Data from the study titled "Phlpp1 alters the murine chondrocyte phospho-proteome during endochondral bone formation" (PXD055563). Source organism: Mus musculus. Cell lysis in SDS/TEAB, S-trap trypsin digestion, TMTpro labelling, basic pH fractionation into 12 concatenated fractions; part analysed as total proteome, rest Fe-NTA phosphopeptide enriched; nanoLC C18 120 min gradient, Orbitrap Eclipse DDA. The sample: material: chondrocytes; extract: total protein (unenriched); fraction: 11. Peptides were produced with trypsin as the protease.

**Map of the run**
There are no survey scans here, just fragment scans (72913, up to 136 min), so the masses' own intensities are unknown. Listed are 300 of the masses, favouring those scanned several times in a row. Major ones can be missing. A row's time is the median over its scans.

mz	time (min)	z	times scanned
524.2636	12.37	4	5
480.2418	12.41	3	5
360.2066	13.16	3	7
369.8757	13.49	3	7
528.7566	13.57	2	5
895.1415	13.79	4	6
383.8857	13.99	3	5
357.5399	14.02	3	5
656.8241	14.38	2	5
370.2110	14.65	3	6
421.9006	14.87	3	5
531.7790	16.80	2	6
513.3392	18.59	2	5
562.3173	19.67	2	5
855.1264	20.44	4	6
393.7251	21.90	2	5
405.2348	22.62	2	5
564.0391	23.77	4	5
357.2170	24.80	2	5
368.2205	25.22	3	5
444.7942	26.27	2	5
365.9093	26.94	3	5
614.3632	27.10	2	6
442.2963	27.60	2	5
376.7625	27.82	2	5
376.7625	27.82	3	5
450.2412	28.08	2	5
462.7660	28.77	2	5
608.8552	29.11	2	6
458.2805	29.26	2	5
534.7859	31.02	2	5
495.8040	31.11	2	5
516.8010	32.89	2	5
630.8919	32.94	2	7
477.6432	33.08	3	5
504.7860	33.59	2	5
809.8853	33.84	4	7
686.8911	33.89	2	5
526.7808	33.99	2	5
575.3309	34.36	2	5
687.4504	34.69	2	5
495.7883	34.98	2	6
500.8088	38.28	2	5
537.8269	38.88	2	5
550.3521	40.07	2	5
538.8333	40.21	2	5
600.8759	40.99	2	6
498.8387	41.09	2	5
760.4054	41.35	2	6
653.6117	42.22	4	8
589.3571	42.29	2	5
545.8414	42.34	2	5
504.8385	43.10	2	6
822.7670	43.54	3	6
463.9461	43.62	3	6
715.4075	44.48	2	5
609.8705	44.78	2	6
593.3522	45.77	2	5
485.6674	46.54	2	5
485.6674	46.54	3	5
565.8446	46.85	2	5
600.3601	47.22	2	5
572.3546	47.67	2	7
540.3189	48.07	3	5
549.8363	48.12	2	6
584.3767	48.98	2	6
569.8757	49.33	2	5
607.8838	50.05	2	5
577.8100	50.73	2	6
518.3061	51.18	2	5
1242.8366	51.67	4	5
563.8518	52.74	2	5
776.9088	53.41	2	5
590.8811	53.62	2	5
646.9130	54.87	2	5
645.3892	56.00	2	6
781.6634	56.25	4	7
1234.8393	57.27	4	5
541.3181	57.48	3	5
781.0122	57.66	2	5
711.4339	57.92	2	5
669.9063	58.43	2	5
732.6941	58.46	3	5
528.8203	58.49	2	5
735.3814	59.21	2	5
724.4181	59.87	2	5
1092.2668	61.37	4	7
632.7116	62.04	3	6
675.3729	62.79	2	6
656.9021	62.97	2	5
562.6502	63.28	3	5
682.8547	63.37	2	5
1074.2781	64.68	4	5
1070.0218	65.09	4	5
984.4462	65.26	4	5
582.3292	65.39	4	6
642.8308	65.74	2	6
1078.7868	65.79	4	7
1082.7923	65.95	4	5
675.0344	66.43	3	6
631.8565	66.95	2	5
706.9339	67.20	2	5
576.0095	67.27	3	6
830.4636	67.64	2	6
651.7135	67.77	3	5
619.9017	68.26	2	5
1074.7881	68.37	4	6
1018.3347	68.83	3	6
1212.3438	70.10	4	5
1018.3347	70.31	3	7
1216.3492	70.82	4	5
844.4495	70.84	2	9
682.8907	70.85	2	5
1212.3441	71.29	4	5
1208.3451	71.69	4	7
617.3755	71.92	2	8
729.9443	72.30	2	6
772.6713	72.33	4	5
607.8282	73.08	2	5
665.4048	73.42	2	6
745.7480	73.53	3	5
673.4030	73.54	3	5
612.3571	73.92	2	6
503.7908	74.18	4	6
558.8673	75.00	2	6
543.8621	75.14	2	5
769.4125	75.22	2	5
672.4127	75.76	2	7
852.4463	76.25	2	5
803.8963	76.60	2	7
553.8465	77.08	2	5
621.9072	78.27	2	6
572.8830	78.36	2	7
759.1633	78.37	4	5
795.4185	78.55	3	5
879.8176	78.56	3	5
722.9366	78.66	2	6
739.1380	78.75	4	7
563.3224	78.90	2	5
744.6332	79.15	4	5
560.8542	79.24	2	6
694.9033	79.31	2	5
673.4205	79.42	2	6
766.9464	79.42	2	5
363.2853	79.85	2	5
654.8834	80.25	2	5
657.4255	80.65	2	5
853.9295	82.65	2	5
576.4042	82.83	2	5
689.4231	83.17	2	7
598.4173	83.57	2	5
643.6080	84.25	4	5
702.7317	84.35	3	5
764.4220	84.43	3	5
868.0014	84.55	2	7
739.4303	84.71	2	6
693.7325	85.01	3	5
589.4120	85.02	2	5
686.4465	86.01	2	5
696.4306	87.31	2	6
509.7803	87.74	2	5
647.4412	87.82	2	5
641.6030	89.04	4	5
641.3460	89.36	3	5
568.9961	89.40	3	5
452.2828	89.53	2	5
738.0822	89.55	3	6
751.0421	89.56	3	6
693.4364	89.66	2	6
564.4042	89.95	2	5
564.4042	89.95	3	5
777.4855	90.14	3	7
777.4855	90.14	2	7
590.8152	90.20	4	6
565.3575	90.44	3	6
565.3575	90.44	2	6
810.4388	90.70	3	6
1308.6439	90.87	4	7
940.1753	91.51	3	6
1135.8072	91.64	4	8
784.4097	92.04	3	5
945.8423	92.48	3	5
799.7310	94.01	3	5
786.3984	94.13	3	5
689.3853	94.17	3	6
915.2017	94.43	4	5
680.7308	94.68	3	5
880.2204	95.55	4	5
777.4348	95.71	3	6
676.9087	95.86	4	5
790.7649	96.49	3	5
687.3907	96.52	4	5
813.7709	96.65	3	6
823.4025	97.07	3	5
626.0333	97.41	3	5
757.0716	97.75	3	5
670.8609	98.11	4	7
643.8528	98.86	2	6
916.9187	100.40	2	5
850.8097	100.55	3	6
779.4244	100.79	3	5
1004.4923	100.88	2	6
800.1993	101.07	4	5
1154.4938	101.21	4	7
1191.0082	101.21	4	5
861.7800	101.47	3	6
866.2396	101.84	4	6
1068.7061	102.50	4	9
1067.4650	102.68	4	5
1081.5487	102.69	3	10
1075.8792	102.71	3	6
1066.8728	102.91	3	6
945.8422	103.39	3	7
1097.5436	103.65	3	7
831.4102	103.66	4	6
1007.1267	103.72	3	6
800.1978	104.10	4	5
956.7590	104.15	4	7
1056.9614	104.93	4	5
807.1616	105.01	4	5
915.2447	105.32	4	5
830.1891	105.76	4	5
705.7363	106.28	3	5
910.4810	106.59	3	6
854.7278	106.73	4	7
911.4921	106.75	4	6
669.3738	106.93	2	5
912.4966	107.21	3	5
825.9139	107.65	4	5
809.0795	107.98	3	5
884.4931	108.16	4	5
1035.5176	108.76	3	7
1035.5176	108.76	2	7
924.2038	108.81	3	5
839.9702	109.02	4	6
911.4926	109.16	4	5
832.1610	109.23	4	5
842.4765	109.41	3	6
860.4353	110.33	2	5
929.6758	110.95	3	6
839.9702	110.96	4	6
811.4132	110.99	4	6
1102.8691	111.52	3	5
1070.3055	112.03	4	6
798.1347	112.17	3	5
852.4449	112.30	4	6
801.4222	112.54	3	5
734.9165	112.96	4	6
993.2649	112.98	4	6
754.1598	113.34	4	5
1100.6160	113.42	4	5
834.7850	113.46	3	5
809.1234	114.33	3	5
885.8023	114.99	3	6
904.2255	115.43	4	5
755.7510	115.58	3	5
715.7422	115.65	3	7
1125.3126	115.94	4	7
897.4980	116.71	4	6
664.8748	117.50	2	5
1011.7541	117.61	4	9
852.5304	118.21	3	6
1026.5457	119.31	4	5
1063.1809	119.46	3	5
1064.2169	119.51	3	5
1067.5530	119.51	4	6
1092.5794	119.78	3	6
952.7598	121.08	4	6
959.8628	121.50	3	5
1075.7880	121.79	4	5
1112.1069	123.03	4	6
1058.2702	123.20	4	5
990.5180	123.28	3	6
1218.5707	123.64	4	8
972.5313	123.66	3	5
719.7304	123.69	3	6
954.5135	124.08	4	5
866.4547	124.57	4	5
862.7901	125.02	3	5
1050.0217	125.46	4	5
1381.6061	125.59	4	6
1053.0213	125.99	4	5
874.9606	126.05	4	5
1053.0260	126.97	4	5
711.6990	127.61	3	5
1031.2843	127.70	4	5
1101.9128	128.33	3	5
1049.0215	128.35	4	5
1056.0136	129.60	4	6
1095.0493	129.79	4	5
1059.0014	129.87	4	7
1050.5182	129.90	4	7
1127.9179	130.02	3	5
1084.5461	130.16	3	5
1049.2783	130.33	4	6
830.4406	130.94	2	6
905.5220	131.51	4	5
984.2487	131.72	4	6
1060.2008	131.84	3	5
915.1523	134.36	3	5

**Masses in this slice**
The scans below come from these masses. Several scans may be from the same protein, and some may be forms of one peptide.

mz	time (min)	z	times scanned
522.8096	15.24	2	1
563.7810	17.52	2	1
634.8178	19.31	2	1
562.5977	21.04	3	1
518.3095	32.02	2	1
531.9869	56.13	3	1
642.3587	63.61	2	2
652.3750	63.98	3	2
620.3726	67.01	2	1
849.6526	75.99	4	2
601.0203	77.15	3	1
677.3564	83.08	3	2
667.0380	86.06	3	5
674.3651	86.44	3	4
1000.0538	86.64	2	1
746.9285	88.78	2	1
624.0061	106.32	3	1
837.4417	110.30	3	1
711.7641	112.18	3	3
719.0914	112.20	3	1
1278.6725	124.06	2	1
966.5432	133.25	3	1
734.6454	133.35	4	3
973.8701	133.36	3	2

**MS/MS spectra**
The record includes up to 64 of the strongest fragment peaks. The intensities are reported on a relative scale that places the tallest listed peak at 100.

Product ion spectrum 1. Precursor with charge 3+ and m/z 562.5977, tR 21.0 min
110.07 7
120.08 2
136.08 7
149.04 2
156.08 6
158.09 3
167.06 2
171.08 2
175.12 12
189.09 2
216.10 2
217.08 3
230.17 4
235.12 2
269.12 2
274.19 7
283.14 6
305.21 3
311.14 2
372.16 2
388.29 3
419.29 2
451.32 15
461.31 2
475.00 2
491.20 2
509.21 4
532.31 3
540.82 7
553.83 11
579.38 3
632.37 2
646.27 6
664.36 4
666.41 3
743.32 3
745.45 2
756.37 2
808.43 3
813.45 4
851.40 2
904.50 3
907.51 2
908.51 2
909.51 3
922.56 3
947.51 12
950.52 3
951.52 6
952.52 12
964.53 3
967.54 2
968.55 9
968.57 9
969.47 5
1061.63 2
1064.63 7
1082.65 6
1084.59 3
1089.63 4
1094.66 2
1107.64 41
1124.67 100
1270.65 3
Peptide call: TDDSQETQDSQK(tmtpro)
Certainty: moderate, 70%
Not ruled out: other (very low, 30%)
From: DNA replication licensing factor MCM3 (Mcm3, P25206), if the peptide is right
Explained peaks:
  451.32 y1
  579.38 y2
  666.41 y3
  217.08 b2
  189.09 a2
  305.21 whole tag

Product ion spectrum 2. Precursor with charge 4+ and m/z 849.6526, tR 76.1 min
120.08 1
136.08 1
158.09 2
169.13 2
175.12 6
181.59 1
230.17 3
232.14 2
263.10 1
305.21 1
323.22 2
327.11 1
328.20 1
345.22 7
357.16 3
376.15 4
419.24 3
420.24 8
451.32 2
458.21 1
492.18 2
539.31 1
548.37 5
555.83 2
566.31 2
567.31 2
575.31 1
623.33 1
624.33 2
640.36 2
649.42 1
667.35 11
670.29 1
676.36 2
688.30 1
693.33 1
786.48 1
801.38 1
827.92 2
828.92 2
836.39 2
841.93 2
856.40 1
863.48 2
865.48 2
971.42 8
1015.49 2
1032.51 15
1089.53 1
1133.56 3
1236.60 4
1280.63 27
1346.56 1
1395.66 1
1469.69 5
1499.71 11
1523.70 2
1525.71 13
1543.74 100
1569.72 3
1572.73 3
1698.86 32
Peptide call: (tmtpro)-DGESYDPYDFSEAETQM(ox)PQVHTPK(tmtpro)
Certainty: high, 90%
Not ruled out: -
From: DNA replication licensing factor MCM3 (Mcm3, P25206)
Explained peaks:
  451.32 y1
  548.37 y2
  649.42 y3
  786.48 y4
  555.83 y7++
  1395.66 y21++
  420.24 b1
  693.33 b4
  856.40 b5
  971.42 b6
  1346.56 b9
  120.08 imm F
  136.08 imm Y
  305.21 whole tag
Likely interfering peptide: (tmtpro)-DFTPVC(cam)TTELGR, charge 2, m/z 850.44; its peaks: y1 175.12, y2 232.14, y3 345.22, b2 567.31, y5 575.31, y6 676.36, y7 836.39, y9 1032.51, y10 1133.56, y11 1280.63

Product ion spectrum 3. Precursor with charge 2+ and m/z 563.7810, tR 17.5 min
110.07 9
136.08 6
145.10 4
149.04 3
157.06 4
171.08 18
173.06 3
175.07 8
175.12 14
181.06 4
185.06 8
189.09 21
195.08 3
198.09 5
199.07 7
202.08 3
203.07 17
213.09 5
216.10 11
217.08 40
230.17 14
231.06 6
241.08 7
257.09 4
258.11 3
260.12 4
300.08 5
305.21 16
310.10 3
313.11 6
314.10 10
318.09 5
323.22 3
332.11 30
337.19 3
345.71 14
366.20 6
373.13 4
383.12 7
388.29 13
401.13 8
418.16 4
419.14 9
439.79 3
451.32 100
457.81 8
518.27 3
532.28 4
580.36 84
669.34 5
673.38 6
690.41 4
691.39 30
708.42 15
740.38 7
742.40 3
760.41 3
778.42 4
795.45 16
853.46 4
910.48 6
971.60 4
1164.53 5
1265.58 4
Peptide call: TDDSQEK(tmtpro)
Certainty: very high, 98%
Not ruled out: -
From: DNA replication licensing factor MCM3 (Mcm3, P25206)
Explained peaks:
  451.32 y1
  580.36 y2
  708.42 y3
  795.45 y4
  910.48 y5
  217.08 b2
  332.11 b3
  419.14 b4
  690.41 y3-H2O
  691.39 y3-NH3
  778.42 y4-NH3
  199.07 b2-H2O
  314.10 b3-H2O
  401.13 b4-H2O
  189.09 a2
  175.07 int. DS-CO
  185.06 int. DS-H2O
  198.09 int. SQ-H2O
  203.07 int. DS
  216.10 int. SQ
  231.06 int. DD
  258.11 int. QE
  300.08 int. DDS-H2O
  318.09 int. DDS
  305.21 whole tag

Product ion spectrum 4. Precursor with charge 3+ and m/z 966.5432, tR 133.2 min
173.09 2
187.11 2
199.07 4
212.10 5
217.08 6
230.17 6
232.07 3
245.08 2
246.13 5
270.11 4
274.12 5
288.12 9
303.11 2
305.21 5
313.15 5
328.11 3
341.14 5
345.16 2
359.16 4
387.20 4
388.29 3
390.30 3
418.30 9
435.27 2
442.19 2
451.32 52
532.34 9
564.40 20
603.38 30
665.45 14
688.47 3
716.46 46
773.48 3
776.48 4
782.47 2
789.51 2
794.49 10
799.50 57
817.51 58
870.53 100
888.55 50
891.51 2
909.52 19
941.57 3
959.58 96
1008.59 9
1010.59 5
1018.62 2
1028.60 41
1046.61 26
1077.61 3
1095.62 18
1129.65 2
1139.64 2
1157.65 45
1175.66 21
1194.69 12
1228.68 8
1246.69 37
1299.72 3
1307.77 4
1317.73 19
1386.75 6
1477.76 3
Peptide call: (tmtpro)-INALTAASEAAC(cam)LIVSVDETIK(tmtpro)
Certainty: very high, 99%
Not ruled out: -
From: T-complex protein 1 subunit eta (Cct7, P80313)
Explained peaks:
  451.32 y1
  564.40 y2
  665.45 y3
  794.49 y4
  909.52 y5
  1008.59 y6
  1095.62 y7
  1194.69 y8
  1307.77 y9
  418.30 b1
  532.34 b2
  603.38 b3
  716.46 b4
  817.51 b5
  888.55 b6
  959.58 b7
  1046.61 b8
  1175.66 b9
  1246.69 b10
  1317.73 b11
  1477.76 b12
  776.48 y4-H2O
  891.51 y5-H2O
  1077.61 y7-H2O
  799.50 b5-H2O
  870.53 b6-H2O
  941.57 b7-H2O
  1028.60 b8-H2O
  1157.65 b9-H2O
  1228.68 b10-H2O
  1299.72 b11-H2O
  390.30 a1
  688.47 a4
  789.51 a5
  1018.62 a8
  173.09 int. TA
  187.11 int. VS
  199.07 int. SE-H2O
  217.08 int. SE
  232.07 int. AC(cam)
  245.08 int. DE
  246.13 int. C(cam)L-CO
  270.11 int. ASE-H2O
  274.12 int. C(cam)L
  288.12 int. ASE
  303.11 int. AAC(cam)
  345.16 int. AC(cam)L
  359.16 int. AASE
  387.20 int. C(cam)LI
  305.21 whole tag

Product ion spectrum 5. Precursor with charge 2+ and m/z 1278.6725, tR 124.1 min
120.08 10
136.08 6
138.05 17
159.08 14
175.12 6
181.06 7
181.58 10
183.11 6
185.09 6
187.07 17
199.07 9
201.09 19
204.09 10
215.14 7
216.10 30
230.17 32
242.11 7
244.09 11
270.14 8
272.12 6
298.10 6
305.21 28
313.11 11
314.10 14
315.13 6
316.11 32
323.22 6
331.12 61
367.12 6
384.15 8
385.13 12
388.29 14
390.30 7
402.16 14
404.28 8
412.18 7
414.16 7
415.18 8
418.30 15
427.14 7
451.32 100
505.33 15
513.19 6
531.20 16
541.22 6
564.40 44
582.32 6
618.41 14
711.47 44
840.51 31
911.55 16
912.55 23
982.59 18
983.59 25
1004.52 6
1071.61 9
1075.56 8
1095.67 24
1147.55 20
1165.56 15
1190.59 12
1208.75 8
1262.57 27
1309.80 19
Peptide call: SQDAEVGDGTTSVTLLAAEFLK(tmtpro)
Certainty: very high, 99%
Not ruled out: -
From: T-complex protein 1 subunit eta (Cct7, P80313)
Explained peaks:
  451.32 y1
  564.40 y2
  711.47 y3
  840.51 y4
  911.55 y5
  982.59 y6
  1095.67 y7
  1208.75 y8
  1309.80 y9
  216.10 b2
  331.12 b3
  402.16 b4
  531.20 b5
  199.07 b2-NH3
  313.11 b3-H2O
  314.10 b3-NH3
  384.15 b4-H2O
  385.13 b4-NH3
  513.19 b5-H2O
  159.08 int. GT
  187.07 int. DA
  201.09 int. AE
  215.14 int. TL
  244.09 int. QD
  272.12 int. VGD
  298.10 int. DAE-H2O
  315.13 int. QDA
  316.11 int. DAE
  415.18 int. DAEV
  120.08 imm F
  305.21 whole tag

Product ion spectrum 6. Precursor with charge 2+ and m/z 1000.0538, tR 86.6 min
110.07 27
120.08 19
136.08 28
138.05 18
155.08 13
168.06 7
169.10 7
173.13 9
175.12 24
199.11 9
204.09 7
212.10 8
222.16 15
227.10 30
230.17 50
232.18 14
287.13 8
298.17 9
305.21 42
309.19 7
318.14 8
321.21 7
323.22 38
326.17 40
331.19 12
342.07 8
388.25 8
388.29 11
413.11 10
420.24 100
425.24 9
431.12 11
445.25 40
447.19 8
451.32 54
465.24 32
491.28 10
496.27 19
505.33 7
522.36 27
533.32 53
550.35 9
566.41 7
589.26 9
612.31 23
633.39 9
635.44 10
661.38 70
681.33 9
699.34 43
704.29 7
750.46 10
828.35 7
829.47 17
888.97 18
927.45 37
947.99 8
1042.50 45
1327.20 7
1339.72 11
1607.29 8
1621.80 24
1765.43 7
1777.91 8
Peptide call: (tmtpro)-DIQPAFSADDIAK(tmtpro)
Certainty: very high, 99%
Not ruled out: -
From: DNA replication licensing factor MCM3 (Mcm3, P25206)
Explained peaks:
  451.32 y1
  522.36 y2
  635.44 y3
  750.46 y4
  420.24 b1
  533.32 b2
  661.38 b3
  829.47 b5
  505.33 a2
  633.39 a3
  589.26 int. PAFSAD
  120.08 imm F
  305.21 whole tag

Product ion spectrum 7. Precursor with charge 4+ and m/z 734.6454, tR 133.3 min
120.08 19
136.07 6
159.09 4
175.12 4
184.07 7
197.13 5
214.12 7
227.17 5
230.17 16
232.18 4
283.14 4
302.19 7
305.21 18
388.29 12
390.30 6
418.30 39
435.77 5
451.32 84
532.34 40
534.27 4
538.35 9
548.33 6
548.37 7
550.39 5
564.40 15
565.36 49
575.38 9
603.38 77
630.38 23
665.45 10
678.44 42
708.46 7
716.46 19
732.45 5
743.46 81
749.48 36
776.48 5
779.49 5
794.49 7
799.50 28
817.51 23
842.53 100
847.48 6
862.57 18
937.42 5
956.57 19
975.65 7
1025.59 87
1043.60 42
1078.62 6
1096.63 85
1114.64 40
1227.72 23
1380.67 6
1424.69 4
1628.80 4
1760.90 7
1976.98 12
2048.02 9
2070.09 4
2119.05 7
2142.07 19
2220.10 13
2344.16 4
Relative to scan 4, the neutral mass is about 37.94 Da heavier. Shared peaks include that scan's b2, b3, b4, b5, y1, y2, y3 and y4.
Peptide call: (tmtpro)-INALTAASEAAC(cam)LIVSVDETIK(tmtpro) + a calcium ion in place of two protons (+37.947 Da) (site open)
Certainty: high, 90%
Not ruled out: -
From: T-complex protein 1 subunit eta (Cct7, P80313)
Explained peaks:
  451.32 y1
  564.40 y2
  665.45 y3
  794.49 y4
  1760.90 y13
  1976.98 y15
  2048.02 y16
  2119.05 y17
  2220.10 y18
  418.30 b1
  532.34 b2
  603.38 b3
  716.46 b4
  817.51 b5
  2142.07 b18
  776.48 y4-H2O
  799.50 b5-H2O
  390.30 a1
  575.38 a3
  305.21 whole tag

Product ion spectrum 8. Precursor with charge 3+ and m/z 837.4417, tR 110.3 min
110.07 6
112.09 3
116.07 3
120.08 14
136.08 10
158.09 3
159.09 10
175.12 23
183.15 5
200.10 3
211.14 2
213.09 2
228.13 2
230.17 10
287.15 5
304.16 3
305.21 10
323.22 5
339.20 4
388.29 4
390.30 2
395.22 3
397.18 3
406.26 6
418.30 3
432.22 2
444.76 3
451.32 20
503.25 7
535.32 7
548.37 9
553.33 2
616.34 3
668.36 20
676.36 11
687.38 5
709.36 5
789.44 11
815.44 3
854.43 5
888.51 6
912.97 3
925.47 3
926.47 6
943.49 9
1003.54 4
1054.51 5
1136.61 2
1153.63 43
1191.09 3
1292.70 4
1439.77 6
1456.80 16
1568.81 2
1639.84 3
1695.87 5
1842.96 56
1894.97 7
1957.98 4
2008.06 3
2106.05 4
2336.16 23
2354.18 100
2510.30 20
Peptide call: (tmtpro)-TFDWAEFRPIQQALAQER
Certainty: very high, 99%
Not ruled out: -
From: Myosin phosphatase Rho-interacting protein (Mprip, P97434)
Explained peaks:
  175.12 y1
  304.16 y2
  432.22 y3
  503.25 y4
  616.34 y5
  687.38 y6
  815.44 y7
  943.49 y8
  1153.63 y10
  1456.80 y12
  1842.96 y15
  1957.98 y16
  406.26 b1
  553.33 b2
  668.36 b3
  854.43 b4
  925.47 b5
  1054.51 b6
  1695.87 b11
  1894.97 b13
  2008.06 b14
  158.09 y1-NH3
  926.47 y8-NH3
  1136.61 y10-NH3
  1292.70 y11-NH3
  1439.77 y12-NH3
  1568.81 y13-NH3
  1639.84 y14-NH3
  912.97 y15-H2O++
  535.32 b2-H2O
  2510.30 precursor
  183.15 int. PI-CO
  200.10 int. QA
  211.14 int. PI
  339.20 int. PIQ
  112.09 imm R-NH3
  120.08 imm F
  159.09 imm W
  305.21 whole tag

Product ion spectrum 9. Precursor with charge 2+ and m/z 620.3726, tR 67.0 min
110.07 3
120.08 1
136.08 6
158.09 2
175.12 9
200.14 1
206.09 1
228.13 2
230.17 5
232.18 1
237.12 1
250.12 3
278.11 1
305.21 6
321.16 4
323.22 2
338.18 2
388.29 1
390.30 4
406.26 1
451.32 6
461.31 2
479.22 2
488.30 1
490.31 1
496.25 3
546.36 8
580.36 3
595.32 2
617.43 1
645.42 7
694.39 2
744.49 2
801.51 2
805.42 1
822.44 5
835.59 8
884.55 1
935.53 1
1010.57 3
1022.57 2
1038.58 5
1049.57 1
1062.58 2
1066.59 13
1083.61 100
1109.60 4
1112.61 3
Peptide call: (tmtpro)-IQVVGTYR
Certainty: very high, 99%
Not ruled out: -
From: DNA replication licensing factor MCM3 (Mcm3, P25206)
Explained peaks:
  175.12 y1
  338.18 y2
  496.25 y4
  595.32 y5
  694.39 y6
  822.44 y7
  546.36 b2
  645.42 b3
  744.49 b4
  801.51 b5
  158.09 y1-NH3
  321.16 y2-NH3
  479.22 y4-NH3
  805.42 y7-NH3
  884.55 b6-H2O
  390.30 a1
  617.43 a3
  136.08 imm Y
  305.21 whole tag

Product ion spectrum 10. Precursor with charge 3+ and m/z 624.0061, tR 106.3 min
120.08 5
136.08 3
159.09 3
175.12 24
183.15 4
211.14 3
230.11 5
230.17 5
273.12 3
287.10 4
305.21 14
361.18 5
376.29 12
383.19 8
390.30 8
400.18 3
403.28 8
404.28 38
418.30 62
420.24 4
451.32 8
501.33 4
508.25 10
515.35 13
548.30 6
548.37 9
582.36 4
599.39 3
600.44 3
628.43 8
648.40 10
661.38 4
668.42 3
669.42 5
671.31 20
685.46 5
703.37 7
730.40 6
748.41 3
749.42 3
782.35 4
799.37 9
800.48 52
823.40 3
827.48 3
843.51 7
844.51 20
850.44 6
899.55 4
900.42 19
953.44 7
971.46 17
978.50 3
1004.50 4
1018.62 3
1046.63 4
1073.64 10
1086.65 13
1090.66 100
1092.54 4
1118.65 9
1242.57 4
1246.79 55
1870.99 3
Peptide call: (tmtpro)-LPIGDVATQYFADR
Certainty: very high, 99%
Not ruled out: -
From: T-complex protein 1 subunit eta (Cct7, P80313)
Explained peaks:
  175.12 y1
  361.18 y3
  508.25 y4
  671.31 y5
  799.37 y6
  900.42 y7
  971.46 y8
  1242.57 y11
  418.30 b1
  515.35 b2
  628.43 b3
  685.46 b4
  800.48 b5
  899.55 b6
  273.12 y2-NH3
  782.35 y6-NH3
  953.44 y8-H2O
  390.30 a1
  600.44 a3
  383.19 int. PIGD
  120.08 imm F
  136.08 imm Y
  305.21 whole tag

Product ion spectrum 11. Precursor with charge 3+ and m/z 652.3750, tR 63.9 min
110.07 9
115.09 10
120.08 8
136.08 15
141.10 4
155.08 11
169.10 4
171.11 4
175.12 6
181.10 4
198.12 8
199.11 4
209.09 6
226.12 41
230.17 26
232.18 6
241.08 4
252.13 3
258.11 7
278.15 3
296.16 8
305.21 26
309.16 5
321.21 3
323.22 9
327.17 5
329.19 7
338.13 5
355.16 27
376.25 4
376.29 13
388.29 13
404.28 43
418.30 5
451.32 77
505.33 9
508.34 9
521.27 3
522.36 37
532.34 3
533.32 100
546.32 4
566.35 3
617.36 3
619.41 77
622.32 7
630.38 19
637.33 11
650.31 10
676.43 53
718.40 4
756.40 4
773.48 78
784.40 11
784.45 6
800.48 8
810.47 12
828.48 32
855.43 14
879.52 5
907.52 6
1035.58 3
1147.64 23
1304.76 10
Peptide call: (tmtpro)-VEPPTPQEPGPAK(tmtpro)
Certainty: very high, 99%
Not ruled out: -
From: Myosin phosphatase Rho-interacting protein (Mprip, P97434)
Explained peaks:
  451.32 y1
  522.36 y2
  619.41 y3
  676.43 y4
  773.48 y5
  404.28 b1
  533.32 b2
  630.38 b3
  828.48 b5
  810.47 b5-H2O
  907.52 b6-H2O
  1035.58 b7-H2O
  376.29 a1
  505.33 a2
  800.48 a5
  141.10 int. PA-CO
  155.08 int. PG
  169.10 int. PA
  171.11 int. PT-CO
  181.10 int. PT-H2O
  198.12 int. PQ-CO
  199.11 int. PT
  226.12 int. PQ
  252.13 int. PGP
  258.11 int. QE
  278.15 int. PPT-H2O
  296.16 int. PPT
  309.16 int. TPQ-H2O
  327.17 int. TPQ
  355.16 int. PQE
  521.27 int. PPTPQ
  650.31 int. PPTPQE
  305.21 whole tag

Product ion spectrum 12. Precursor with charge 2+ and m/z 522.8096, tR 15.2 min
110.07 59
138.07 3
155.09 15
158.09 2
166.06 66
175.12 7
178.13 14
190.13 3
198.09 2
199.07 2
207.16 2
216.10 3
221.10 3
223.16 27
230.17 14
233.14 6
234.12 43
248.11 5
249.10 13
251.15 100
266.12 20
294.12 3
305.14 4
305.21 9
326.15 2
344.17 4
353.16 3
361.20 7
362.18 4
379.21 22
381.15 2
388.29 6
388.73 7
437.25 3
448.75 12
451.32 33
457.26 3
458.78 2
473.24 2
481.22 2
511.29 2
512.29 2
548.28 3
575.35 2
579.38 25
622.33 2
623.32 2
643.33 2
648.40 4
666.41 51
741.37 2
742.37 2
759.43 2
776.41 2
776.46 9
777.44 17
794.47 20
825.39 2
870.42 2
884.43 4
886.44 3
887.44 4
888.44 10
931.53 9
Peptide call: IHQSGAK(tmtpro)
Certainty: very high, 98%
Not ruled out: -
From: T-complex protein 1 subunit eta (Cct7, P80313)
Explained peaks:
  451.32 y1
  579.38 y3
  666.41 y4
  794.47 y5
  931.53 y6
  251.15 b2
  379.21 b3
  648.40 y4-H2O
  776.46 y5-H2O
  777.44 y5-NH3
  388.73 y5-H2O++
  457.26 y6-H2O++
  233.14 b2-H2O
  361.20 b3-H2O
  362.18 b3-NH3
  223.16 a2
  198.09 int. QS-H2O
  216.10 int. QS
  266.12 int. HQ
  353.16 int. HQS
  110.07 imm H
  305.21 whole tag

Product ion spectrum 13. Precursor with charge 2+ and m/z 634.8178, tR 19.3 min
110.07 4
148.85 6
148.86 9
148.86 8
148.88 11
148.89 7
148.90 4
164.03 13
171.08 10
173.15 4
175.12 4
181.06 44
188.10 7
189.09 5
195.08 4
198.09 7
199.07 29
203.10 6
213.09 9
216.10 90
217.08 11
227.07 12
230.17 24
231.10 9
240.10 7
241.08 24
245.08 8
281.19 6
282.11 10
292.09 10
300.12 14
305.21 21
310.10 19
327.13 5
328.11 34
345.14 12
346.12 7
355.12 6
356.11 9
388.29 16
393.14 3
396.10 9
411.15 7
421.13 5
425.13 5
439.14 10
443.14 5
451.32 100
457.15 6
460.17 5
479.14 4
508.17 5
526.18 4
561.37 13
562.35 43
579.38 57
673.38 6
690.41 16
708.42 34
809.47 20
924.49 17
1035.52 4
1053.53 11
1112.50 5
Peptide call: SQEDTEQK(tmtpro)
Certainty: very high, 99%
Not ruled out: -
From: DNA replication licensing factor MCM3 (Mcm3, P25206)
Explained peaks:
  451.32 y1
  579.38 y2
  708.42 y3
  809.47 y4
  924.49 y5
  1053.53 y6
  216.10 b2
  345.14 b3
  460.17 b4
  561.37 y2-H2O
  562.35 y2-NH3
  690.41 y3-H2O
  1035.52 y6-H2O
  198.09 b2-H2O
  199.07 b2-NH3
  327.13 b3-H2O
  328.11 b3-NH3
  443.14 b4-NH3
  188.10 a2
  189.09 int. DT-CO
  203.10 int. TE-CO
  213.09 int. TE-H2O
  217.08 int. DT
  227.07 int. ED-H2O
  231.10 int. TE
  245.08 int. ED
  346.12 int. EDT
  305.21 whole tag

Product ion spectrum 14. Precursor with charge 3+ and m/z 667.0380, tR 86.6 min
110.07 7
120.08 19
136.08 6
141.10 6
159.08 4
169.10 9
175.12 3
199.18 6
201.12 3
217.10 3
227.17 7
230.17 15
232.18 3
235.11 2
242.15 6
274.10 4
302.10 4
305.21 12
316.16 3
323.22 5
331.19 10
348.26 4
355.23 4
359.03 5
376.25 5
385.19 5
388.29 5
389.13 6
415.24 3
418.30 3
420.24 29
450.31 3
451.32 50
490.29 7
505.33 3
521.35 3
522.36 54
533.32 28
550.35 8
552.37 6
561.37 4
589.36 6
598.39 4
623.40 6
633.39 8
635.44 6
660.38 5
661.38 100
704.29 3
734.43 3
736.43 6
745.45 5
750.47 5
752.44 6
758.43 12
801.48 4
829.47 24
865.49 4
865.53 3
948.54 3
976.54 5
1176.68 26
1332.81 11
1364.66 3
Same neutral mass as scan 6, at another charge and at about the same time. Shared peaks include scan 6's b1, b2, b3, b5, y1, y2, y3 and y4.
Peptide call: (tmtpro)-DIQPAFSADDIAK(tmtpro)
Certainty: very high, 99%
Not ruled out: -
From: DNA replication licensing factor MCM3 (Mcm3, P25206)
Explained peaks:
  451.32 y1
  522.36 y2
  635.44 y3
  750.47 y4
  865.49 y5
  420.24 b1
  533.32 b2
  661.38 b3
  758.43 b4
  829.47 b5
  976.54 b6
  1364.66 b10
  505.33 a2
  633.39 a3
  801.48 a5
  948.54 a6
  141.10 int. PA-CO
  159.08 int. SA
  169.10 int. PA
  217.10 int. FS-H2O
  235.11 int. FS
  242.15 int. IQ
  274.10 int. SAD
  302.10 int. ADD
  316.16 int. PAF
  389.13 int. SADD
  120.08 imm F
  305.21 whole tag

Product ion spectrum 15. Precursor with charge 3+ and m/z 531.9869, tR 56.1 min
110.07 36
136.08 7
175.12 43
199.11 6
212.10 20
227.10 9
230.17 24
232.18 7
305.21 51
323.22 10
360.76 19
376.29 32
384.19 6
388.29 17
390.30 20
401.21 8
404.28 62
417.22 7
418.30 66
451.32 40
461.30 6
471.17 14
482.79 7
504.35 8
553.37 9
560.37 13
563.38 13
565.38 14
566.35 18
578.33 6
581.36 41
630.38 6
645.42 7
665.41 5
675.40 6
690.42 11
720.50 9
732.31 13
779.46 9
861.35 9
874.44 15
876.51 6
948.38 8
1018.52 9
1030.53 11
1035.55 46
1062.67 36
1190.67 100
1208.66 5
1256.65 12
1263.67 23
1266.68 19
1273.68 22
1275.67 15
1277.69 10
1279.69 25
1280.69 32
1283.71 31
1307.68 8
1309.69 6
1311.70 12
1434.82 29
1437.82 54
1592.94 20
Peptide call: (tmtpro)-VPEEDLK(tmtpro)R
Certainty: high, 95%
Not ruled out: -
From: T-complex protein 1 subunit eta (Cct7, P80313)
Explained peaks:
  175.12 y1
  720.50 y3
  360.76 y3++
  482.79 y5++
  1190.67 y7
  404.28 b1
  630.38 b3
  874.44 b5
  376.29 a1
  471.17 int. PEED
  305.21 whole tag
Likely interfering peptide: (tmtpro)-INISEGNC(cam)PER, charge 3, m/z 531.61; its peaks: y3 401.21, b3 645.42, y6 732.31, y7 861.35, y8 948.38

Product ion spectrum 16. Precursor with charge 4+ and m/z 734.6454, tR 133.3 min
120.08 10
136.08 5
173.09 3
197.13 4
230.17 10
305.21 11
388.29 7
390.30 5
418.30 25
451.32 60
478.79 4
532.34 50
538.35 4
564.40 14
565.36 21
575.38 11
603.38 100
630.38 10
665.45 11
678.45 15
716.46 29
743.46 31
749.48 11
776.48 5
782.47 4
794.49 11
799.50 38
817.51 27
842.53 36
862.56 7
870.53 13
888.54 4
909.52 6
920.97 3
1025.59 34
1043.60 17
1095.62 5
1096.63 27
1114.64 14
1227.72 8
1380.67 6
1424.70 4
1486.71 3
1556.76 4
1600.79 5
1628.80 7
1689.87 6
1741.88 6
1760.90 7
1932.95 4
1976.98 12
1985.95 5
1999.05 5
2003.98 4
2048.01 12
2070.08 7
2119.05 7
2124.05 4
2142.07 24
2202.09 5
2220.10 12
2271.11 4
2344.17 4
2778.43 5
Peptide call: not identified

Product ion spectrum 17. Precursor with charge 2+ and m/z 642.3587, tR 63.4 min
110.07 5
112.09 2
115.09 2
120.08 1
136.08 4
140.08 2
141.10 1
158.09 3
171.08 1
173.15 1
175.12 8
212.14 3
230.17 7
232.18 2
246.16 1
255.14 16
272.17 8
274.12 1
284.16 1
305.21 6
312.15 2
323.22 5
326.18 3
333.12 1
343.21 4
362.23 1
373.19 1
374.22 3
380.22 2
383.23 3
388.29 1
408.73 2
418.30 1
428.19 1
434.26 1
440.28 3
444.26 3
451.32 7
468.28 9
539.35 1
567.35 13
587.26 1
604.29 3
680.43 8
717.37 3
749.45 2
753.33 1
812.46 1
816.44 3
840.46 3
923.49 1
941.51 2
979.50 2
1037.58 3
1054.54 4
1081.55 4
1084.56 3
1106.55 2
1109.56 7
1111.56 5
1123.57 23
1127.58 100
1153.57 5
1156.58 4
Peptide call: (tmtpro)-YVLC(cam)TAPR
Certainty: very high, 99%
Not ruled out: -
From: DNA replication licensing factor MCM3 (Mcm3, P25206)
Explained peaks:
  175.12 y1
  272.17 y2
  343.21 y3
  444.26 y4
  604.29 y5
  717.37 y6
  816.44 y7
  468.28 b1
  567.35 b2
  680.43 b3
  840.46 b4
  941.51 b5
  158.09 y1-NH3
  255.14 y2-NH3
  326.18 y3-NH3
  587.26 y5-NH3
  923.49 b5-H2O
  440.28 a1
  539.35 a2
  812.46 a4
  333.12 int. C(cam)TA
  373.19 int. VLC(cam)
  112.09 imm R-NH3
  136.08 imm Y
  305.21 whole tag

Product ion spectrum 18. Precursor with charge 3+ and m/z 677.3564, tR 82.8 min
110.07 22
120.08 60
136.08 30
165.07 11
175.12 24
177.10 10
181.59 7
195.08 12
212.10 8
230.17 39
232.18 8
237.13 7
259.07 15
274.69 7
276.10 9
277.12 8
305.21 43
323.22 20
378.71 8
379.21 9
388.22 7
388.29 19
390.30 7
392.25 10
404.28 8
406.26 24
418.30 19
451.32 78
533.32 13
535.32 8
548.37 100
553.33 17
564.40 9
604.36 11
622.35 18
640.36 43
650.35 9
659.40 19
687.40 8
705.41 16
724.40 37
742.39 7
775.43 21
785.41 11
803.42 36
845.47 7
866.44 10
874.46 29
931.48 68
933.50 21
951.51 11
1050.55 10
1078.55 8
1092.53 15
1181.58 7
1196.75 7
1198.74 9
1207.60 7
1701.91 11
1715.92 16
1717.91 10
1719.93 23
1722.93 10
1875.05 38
Peptide call: (tmtpro)-TFSYAGFEM(ox)QPK(tmtpro)
Certainty: very high, 99%
Not ruled out: -
From: T-complex protein 1 subunit eta (Cct7, P80313)
Explained peaks:
  451.32 y1
  548.37 y2
  274.69 y2++
  406.26 b1
  553.33 b2
  640.36 b3
  803.42 b4
  874.46 b5
  931.48 b6
  1078.55 b7
  1207.60 b8
  659.40 y3-NH3
  535.32 b2-H2O
  622.35 b3-H2O
  785.41 b4-H2O
  775.43 a4
  1050.55 a7
  276.10 int. M(ox)Q
  277.12 int. FE
  120.08 imm F
  136.08 imm Y
  305.21 whole tag

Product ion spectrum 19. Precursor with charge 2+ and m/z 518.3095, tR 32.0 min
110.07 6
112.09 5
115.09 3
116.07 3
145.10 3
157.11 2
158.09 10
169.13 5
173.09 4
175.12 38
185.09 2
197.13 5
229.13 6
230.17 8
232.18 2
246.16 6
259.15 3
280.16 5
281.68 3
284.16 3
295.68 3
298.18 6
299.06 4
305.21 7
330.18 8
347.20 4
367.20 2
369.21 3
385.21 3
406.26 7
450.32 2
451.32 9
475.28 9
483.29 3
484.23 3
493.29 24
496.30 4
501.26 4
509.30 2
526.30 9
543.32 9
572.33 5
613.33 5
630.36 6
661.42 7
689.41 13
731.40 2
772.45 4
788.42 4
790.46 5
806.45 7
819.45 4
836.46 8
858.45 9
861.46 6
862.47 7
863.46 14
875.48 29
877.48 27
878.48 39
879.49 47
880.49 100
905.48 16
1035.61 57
Peptide call: (tmtpro)-TSPVTAR
Certainty: very high, 99%
Not ruled out: -
From: DNA replication licensing factor MCM3 (Mcm3, P25206)
Explained peaks:
  175.12 y1
  246.16 y2
  347.20 y3
  543.32 y5
  630.36 y6
  406.26 b1
  493.29 b2
  689.41 b4
  790.46 b5
  157.11 y1-H2O
  158.09 y1-NH3
  229.13 y2-NH3
  330.18 y3-NH3
  526.30 y5-NH3
  613.33 y6-NH3
  475.28 b2-H2O
  572.33 b3-H2O
  772.45 b5-H2O
  661.42 a4
  509.30 precursor-H2O++
  1035.61 precursor
  280.16 int. PVT-H2O
  284.16 int. SPV
  298.18 int. PVT
  369.21 int. PVTA
  385.21 int. SPVT
  112.09 imm R-NH3
  305.21 whole tag

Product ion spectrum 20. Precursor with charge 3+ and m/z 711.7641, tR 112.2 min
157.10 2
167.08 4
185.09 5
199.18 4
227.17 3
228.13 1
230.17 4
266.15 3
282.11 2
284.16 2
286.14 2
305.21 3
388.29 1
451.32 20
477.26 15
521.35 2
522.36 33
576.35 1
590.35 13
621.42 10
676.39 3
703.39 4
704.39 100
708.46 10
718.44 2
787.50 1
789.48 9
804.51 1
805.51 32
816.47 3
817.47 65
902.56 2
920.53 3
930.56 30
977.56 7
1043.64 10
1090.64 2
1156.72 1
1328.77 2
Peptide call: (tmtpro)-GDINILLIGDPSVAK(tmtpro)
Certainty: very high, 99%
Not ruled out: -
From: DNA replication licensing factor MCM3 (Mcm3, P25206)
Explained peaks:
  451.32 y1
  522.36 y2
  621.42 y3
  708.46 y4
  805.51 y5
  920.53 y6
  977.56 y7
  1090.64 y8
  477.26 b2
  590.35 b3
  704.39 b4
  817.47 b5
  930.56 b6
  1043.64 b7
  1156.72 b8
  1328.77 b10
  787.50 y5-H2O
  676.39 a4
  789.48 a5
  902.56 a6
  157.10 int. PS-CO
  167.08 int. PS-H2O
  185.09 int. PS
  199.18 int. IL-CO
  227.17 int. IL
  228.13 int. IN
  266.15 int. PSV-H2O
  284.16 int. PSV
  286.14 int. IGD
  305.21 whole tag

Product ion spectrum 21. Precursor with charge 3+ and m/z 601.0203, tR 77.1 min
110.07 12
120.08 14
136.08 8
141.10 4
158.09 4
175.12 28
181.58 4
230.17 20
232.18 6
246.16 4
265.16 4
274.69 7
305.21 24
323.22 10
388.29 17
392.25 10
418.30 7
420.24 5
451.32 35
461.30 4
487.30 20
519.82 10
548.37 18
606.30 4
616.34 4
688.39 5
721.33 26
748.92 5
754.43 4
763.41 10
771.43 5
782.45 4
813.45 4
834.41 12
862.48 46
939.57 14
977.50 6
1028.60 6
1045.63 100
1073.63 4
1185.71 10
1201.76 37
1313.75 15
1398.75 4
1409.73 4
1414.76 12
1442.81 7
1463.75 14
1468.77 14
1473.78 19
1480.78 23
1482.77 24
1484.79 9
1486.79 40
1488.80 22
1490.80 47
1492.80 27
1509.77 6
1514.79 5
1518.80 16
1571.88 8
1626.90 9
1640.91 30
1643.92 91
Peptide call: (tmtpro)-SK(tmtpro)DVFEQLAR
Certainty: very high, 99%
Not ruled out: -
From: DNA replication licensing factor MCM3 (Mcm3, P25206)
Explained peaks:
  175.12 y1
  246.16 y2
  487.30 y4
  616.34 y5
  763.41 y6
  862.48 y7
  977.50 y8
  392.25 b1
  939.57 b3
  519.82 b4++
  1185.71 b5
  1442.81 b7
  158.09 y1-NH3
  120.08 imm F
  305.21 whole tag

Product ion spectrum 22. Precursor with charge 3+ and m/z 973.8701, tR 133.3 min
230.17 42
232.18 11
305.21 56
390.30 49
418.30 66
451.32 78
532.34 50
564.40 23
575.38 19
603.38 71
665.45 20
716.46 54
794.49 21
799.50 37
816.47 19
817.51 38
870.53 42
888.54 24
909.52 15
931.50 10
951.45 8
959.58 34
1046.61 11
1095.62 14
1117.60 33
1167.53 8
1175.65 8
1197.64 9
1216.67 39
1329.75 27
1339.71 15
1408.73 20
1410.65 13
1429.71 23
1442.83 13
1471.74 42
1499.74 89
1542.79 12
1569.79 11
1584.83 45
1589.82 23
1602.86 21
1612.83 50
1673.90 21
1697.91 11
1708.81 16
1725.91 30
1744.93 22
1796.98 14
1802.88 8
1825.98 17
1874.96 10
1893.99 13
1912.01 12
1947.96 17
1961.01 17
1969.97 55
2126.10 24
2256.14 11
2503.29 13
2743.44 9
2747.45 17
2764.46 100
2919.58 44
Peptide call: unidentified

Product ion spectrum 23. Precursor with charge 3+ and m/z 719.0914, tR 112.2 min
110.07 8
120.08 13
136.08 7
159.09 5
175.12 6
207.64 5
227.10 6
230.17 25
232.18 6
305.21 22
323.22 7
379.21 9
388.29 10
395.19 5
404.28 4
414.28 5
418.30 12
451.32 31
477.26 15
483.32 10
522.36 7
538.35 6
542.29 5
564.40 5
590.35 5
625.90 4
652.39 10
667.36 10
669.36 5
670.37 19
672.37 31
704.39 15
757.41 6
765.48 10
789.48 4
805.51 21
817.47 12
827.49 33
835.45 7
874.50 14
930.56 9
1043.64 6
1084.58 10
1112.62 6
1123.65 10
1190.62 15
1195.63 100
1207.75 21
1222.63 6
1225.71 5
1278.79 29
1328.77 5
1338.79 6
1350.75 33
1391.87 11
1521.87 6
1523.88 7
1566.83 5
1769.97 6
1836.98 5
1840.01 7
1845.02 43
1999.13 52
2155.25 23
Compared with scan 20, this peptide measures about 21.98 Da heavier. Recurring here: scan 20's b3, b4, b5, b6, b7, y1, y2 and y5. Shifted by that mass: scan 20's b10 to 1350.75, y8 to 1112.62.
Peptide call: (tmtpro)-GDINILLIGDPSVAK(tmtpro) with a sodium ion in place of a proton (+21.982 Da); the site is not settled
Certainty: high, 90%
Not ruled out: -
From: DNA replication licensing factor MCM3 (Mcm3, P25206)
Explained peaks:
  451.32 y1
  522.36 y2
  805.51 y5
  1112.62 y8
  1225.71 y9
  1338.79 y10
  477.26 b2
  590.35 b3
  704.39 b4
  817.47 b5
  930.56 b6
  1043.64 b7
  1350.75 b10
  789.48 a5
  2155.25 precursor
  305.21 whole tag

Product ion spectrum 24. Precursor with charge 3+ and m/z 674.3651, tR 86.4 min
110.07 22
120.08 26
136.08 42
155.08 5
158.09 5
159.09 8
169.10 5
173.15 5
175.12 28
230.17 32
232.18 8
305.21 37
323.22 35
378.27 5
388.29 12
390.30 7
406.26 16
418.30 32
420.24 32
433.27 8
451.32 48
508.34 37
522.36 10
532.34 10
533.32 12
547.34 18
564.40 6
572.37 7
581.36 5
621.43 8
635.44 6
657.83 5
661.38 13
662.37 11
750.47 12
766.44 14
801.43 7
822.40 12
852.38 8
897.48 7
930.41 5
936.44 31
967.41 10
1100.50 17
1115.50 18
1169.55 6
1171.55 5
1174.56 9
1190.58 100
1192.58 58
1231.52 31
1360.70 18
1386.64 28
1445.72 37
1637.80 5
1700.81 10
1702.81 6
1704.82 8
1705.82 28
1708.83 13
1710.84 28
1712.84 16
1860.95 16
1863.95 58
Compared with scan 6, the neutral mass is about 21.98 Da heavier. The peaks in common include that scan's b1, b2, b3, y1, y2, y3 and y4.
Peptide call: (tmtpro)-DIQPAFSADDIAK(tmtpro), carrying a sodium ion in place of a proton (+21.982 Da) at an undetermined site
Certainty: high, 90%
Not ruled out: -
From: DNA replication licensing factor MCM3 (Mcm3, P25206)
Explained peaks:
  451.32 y1
  522.36 y2
  635.44 y3
  750.47 y4
  1360.70 y10
  801.43 y12++
  420.24 b1
  533.32 b2
  661.38 b3
  1386.64 b10
  120.08 imm F
  305.21 whole tag

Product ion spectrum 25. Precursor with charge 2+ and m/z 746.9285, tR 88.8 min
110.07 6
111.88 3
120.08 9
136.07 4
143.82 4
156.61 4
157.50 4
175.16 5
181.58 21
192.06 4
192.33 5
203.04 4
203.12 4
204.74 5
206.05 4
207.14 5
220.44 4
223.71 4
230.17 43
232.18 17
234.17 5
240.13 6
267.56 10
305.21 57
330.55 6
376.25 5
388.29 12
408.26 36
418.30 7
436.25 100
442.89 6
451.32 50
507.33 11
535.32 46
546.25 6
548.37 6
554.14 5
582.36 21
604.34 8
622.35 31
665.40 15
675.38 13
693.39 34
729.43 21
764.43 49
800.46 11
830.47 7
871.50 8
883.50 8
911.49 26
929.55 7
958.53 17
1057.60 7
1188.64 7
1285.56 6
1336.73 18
Peptide call: (tmtpro)-MVSAAFMK(tmtpro)
Certainty: very high, 99%
Not ruled out: -
From: DNA replication licensing factor MCM3 (Mcm3, P25206)
Explained peaks:
  451.32 y1
  582.36 y2
  729.43 y3
  800.46 y4
  871.50 y5
  958.53 y6
  1057.60 y7
  436.25 b1
  535.32 b2
  622.35 b3
  693.39 b4
  764.43 b5
  911.49 b6
  604.34 b3-H2O
  675.38 b4-H2O
  408.26 a1
  507.33 a2
  665.40 a4
  883.50 a6
  120.08 imm F
  305.21 whole tag

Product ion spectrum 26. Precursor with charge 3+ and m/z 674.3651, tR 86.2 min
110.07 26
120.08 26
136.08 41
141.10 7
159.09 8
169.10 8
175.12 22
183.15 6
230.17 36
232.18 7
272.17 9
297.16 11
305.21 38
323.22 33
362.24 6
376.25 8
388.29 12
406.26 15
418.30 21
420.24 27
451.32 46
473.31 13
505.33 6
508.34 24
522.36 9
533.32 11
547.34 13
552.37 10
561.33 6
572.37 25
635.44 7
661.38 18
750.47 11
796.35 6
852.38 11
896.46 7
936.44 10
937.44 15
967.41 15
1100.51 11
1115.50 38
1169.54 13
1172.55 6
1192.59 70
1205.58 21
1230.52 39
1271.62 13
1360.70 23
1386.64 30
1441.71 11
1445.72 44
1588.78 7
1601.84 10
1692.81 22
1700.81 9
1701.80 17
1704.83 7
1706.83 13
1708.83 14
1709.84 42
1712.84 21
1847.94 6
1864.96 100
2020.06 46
The same precursor as scan 24 and at about the same time. Shared peaks include that scan's b2, b3, b10, y1, y2, y3, y4 and y10.
Peptide call: (tmtpro)-DIQPAFSADDIAK(tmtpro) and a sodium ion in place of a proton (+21.982 Da), position not fixed by the fragments
Certainty: high, 90%
Not ruled out: -
From: DNA replication licensing factor MCM3 (Mcm3, P25206)
Explained peaks:
  451.32 y1
  522.36 y2
  635.44 y3
  750.47 y4
  1360.70 y10
  1601.84 y12
  420.24 b1
  533.32 b2
  661.38 b3
  1271.62 b9
  1386.64 b10
  505.33 a2
  120.08 imm F
  305.21 whole tag

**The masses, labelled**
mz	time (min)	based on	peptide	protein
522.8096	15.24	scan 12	IHQSGAK(tmtpro)	Cct7
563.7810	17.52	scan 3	TDDSQEK(tmtpro)	Mcm3
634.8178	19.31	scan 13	SQEDTEQK(tmtpro)	Mcm3
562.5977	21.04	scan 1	TDDSQETQDSQK(tmtpro) (uncertain)	Mcm3, if the peptide is right
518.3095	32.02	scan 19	(tmtpro)-TSPVTAR	Mcm3
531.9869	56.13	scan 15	(tmtpro)-VPEEDLK(tmtpro)R	Cct7
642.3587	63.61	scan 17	(tmtpro)-YVLC(cam)TAPR	Mcm3
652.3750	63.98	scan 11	(tmtpro)-VEPPTPQEPGPAK(tmtpro)	Mprip
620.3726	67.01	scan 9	(tmtpro)-IQVVGTYR	Mcm3
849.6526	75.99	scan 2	(tmtpro)-DGESYDPYDFSEAETQM(ox)PQVHTPK(tmtpro)	Mcm3
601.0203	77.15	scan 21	(tmtpro)-SK(tmtpro)DVFEQLAR	Mcm3
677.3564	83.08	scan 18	(tmtpro)-TFSYAGFEM(ox)QPK(tmtpro)	Cct7
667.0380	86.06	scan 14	(tmtpro)-DIQPAFSADDIAK(tmtpro)	Mcm3
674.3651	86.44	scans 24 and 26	(tmtpro)-DIQPAFSADDIAK(tmtpro) + a sodium ion in place of a proton (+21.982 Da) (site open)	Mcm3
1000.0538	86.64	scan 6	(tmtpro)-DIQPAFSADDIAK(tmtpro)	Mcm3
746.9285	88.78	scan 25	(tmtpro)-MVSAAFMK(tmtpro)	Mcm3
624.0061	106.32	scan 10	(tmtpro)-LPIGDVATQYFADR	Cct7
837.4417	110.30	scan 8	(tmtpro)-TFDWAEFRPIQQALAQER	Mprip
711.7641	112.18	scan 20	(tmtpro)-GDINILLIGDPSVAK(tmtpro)	Mcm3
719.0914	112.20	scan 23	(tmtpro)-GDINILLIGDPSVAK(tmtpro) plus a sodium ion in place of a proton (+21.982 Da), site not determined	Mcm3
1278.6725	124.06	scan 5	SQDAEVGDGTTSVTLLAAEFLK(tmtpro)	Cct7
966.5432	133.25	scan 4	(tmtpro)-INALTAASEAAC(cam)LIVSVDETIK(tmtpro)	Cct7
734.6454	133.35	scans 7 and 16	(tmtpro)-INALTAASEAAC(cam)LIVSVDETIK(tmtpro) plus a calcium ion in place of two protons (+37.947 Da), site not determined	Cct7
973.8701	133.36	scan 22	unlabelled	-

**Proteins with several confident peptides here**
- Scans 2, 3, 6, 9, 13, 14, 17, 19, 20, 21, 23, 24, 25 and 26: 10 peptides of DNA replication licensing factor MCM3 (Mcm3, P25206). These scans cover residues 235-242, 271-283, 292-301, 337-351, 357-364, 562-569, 610-616, 681-688 and 698-728 of its 812 residues. Scan 1 may belong here too.
- Scans 4, 5, 7, 10, 12, 15 and 18: 6 peptides of T-complex protein 1 subunit eta (Cct7, P80313). These scans cover residues 85-106, 219-230, 281-287, 293-306, 314-321 and 500-521 of its 544 residues.
- Scans 8 and 11: 2 peptides of Myosin phosphatase Rho-interacting protein (Mprip, P97434). These scans cover residues 162-174 and 540-557 of its 1024 residues.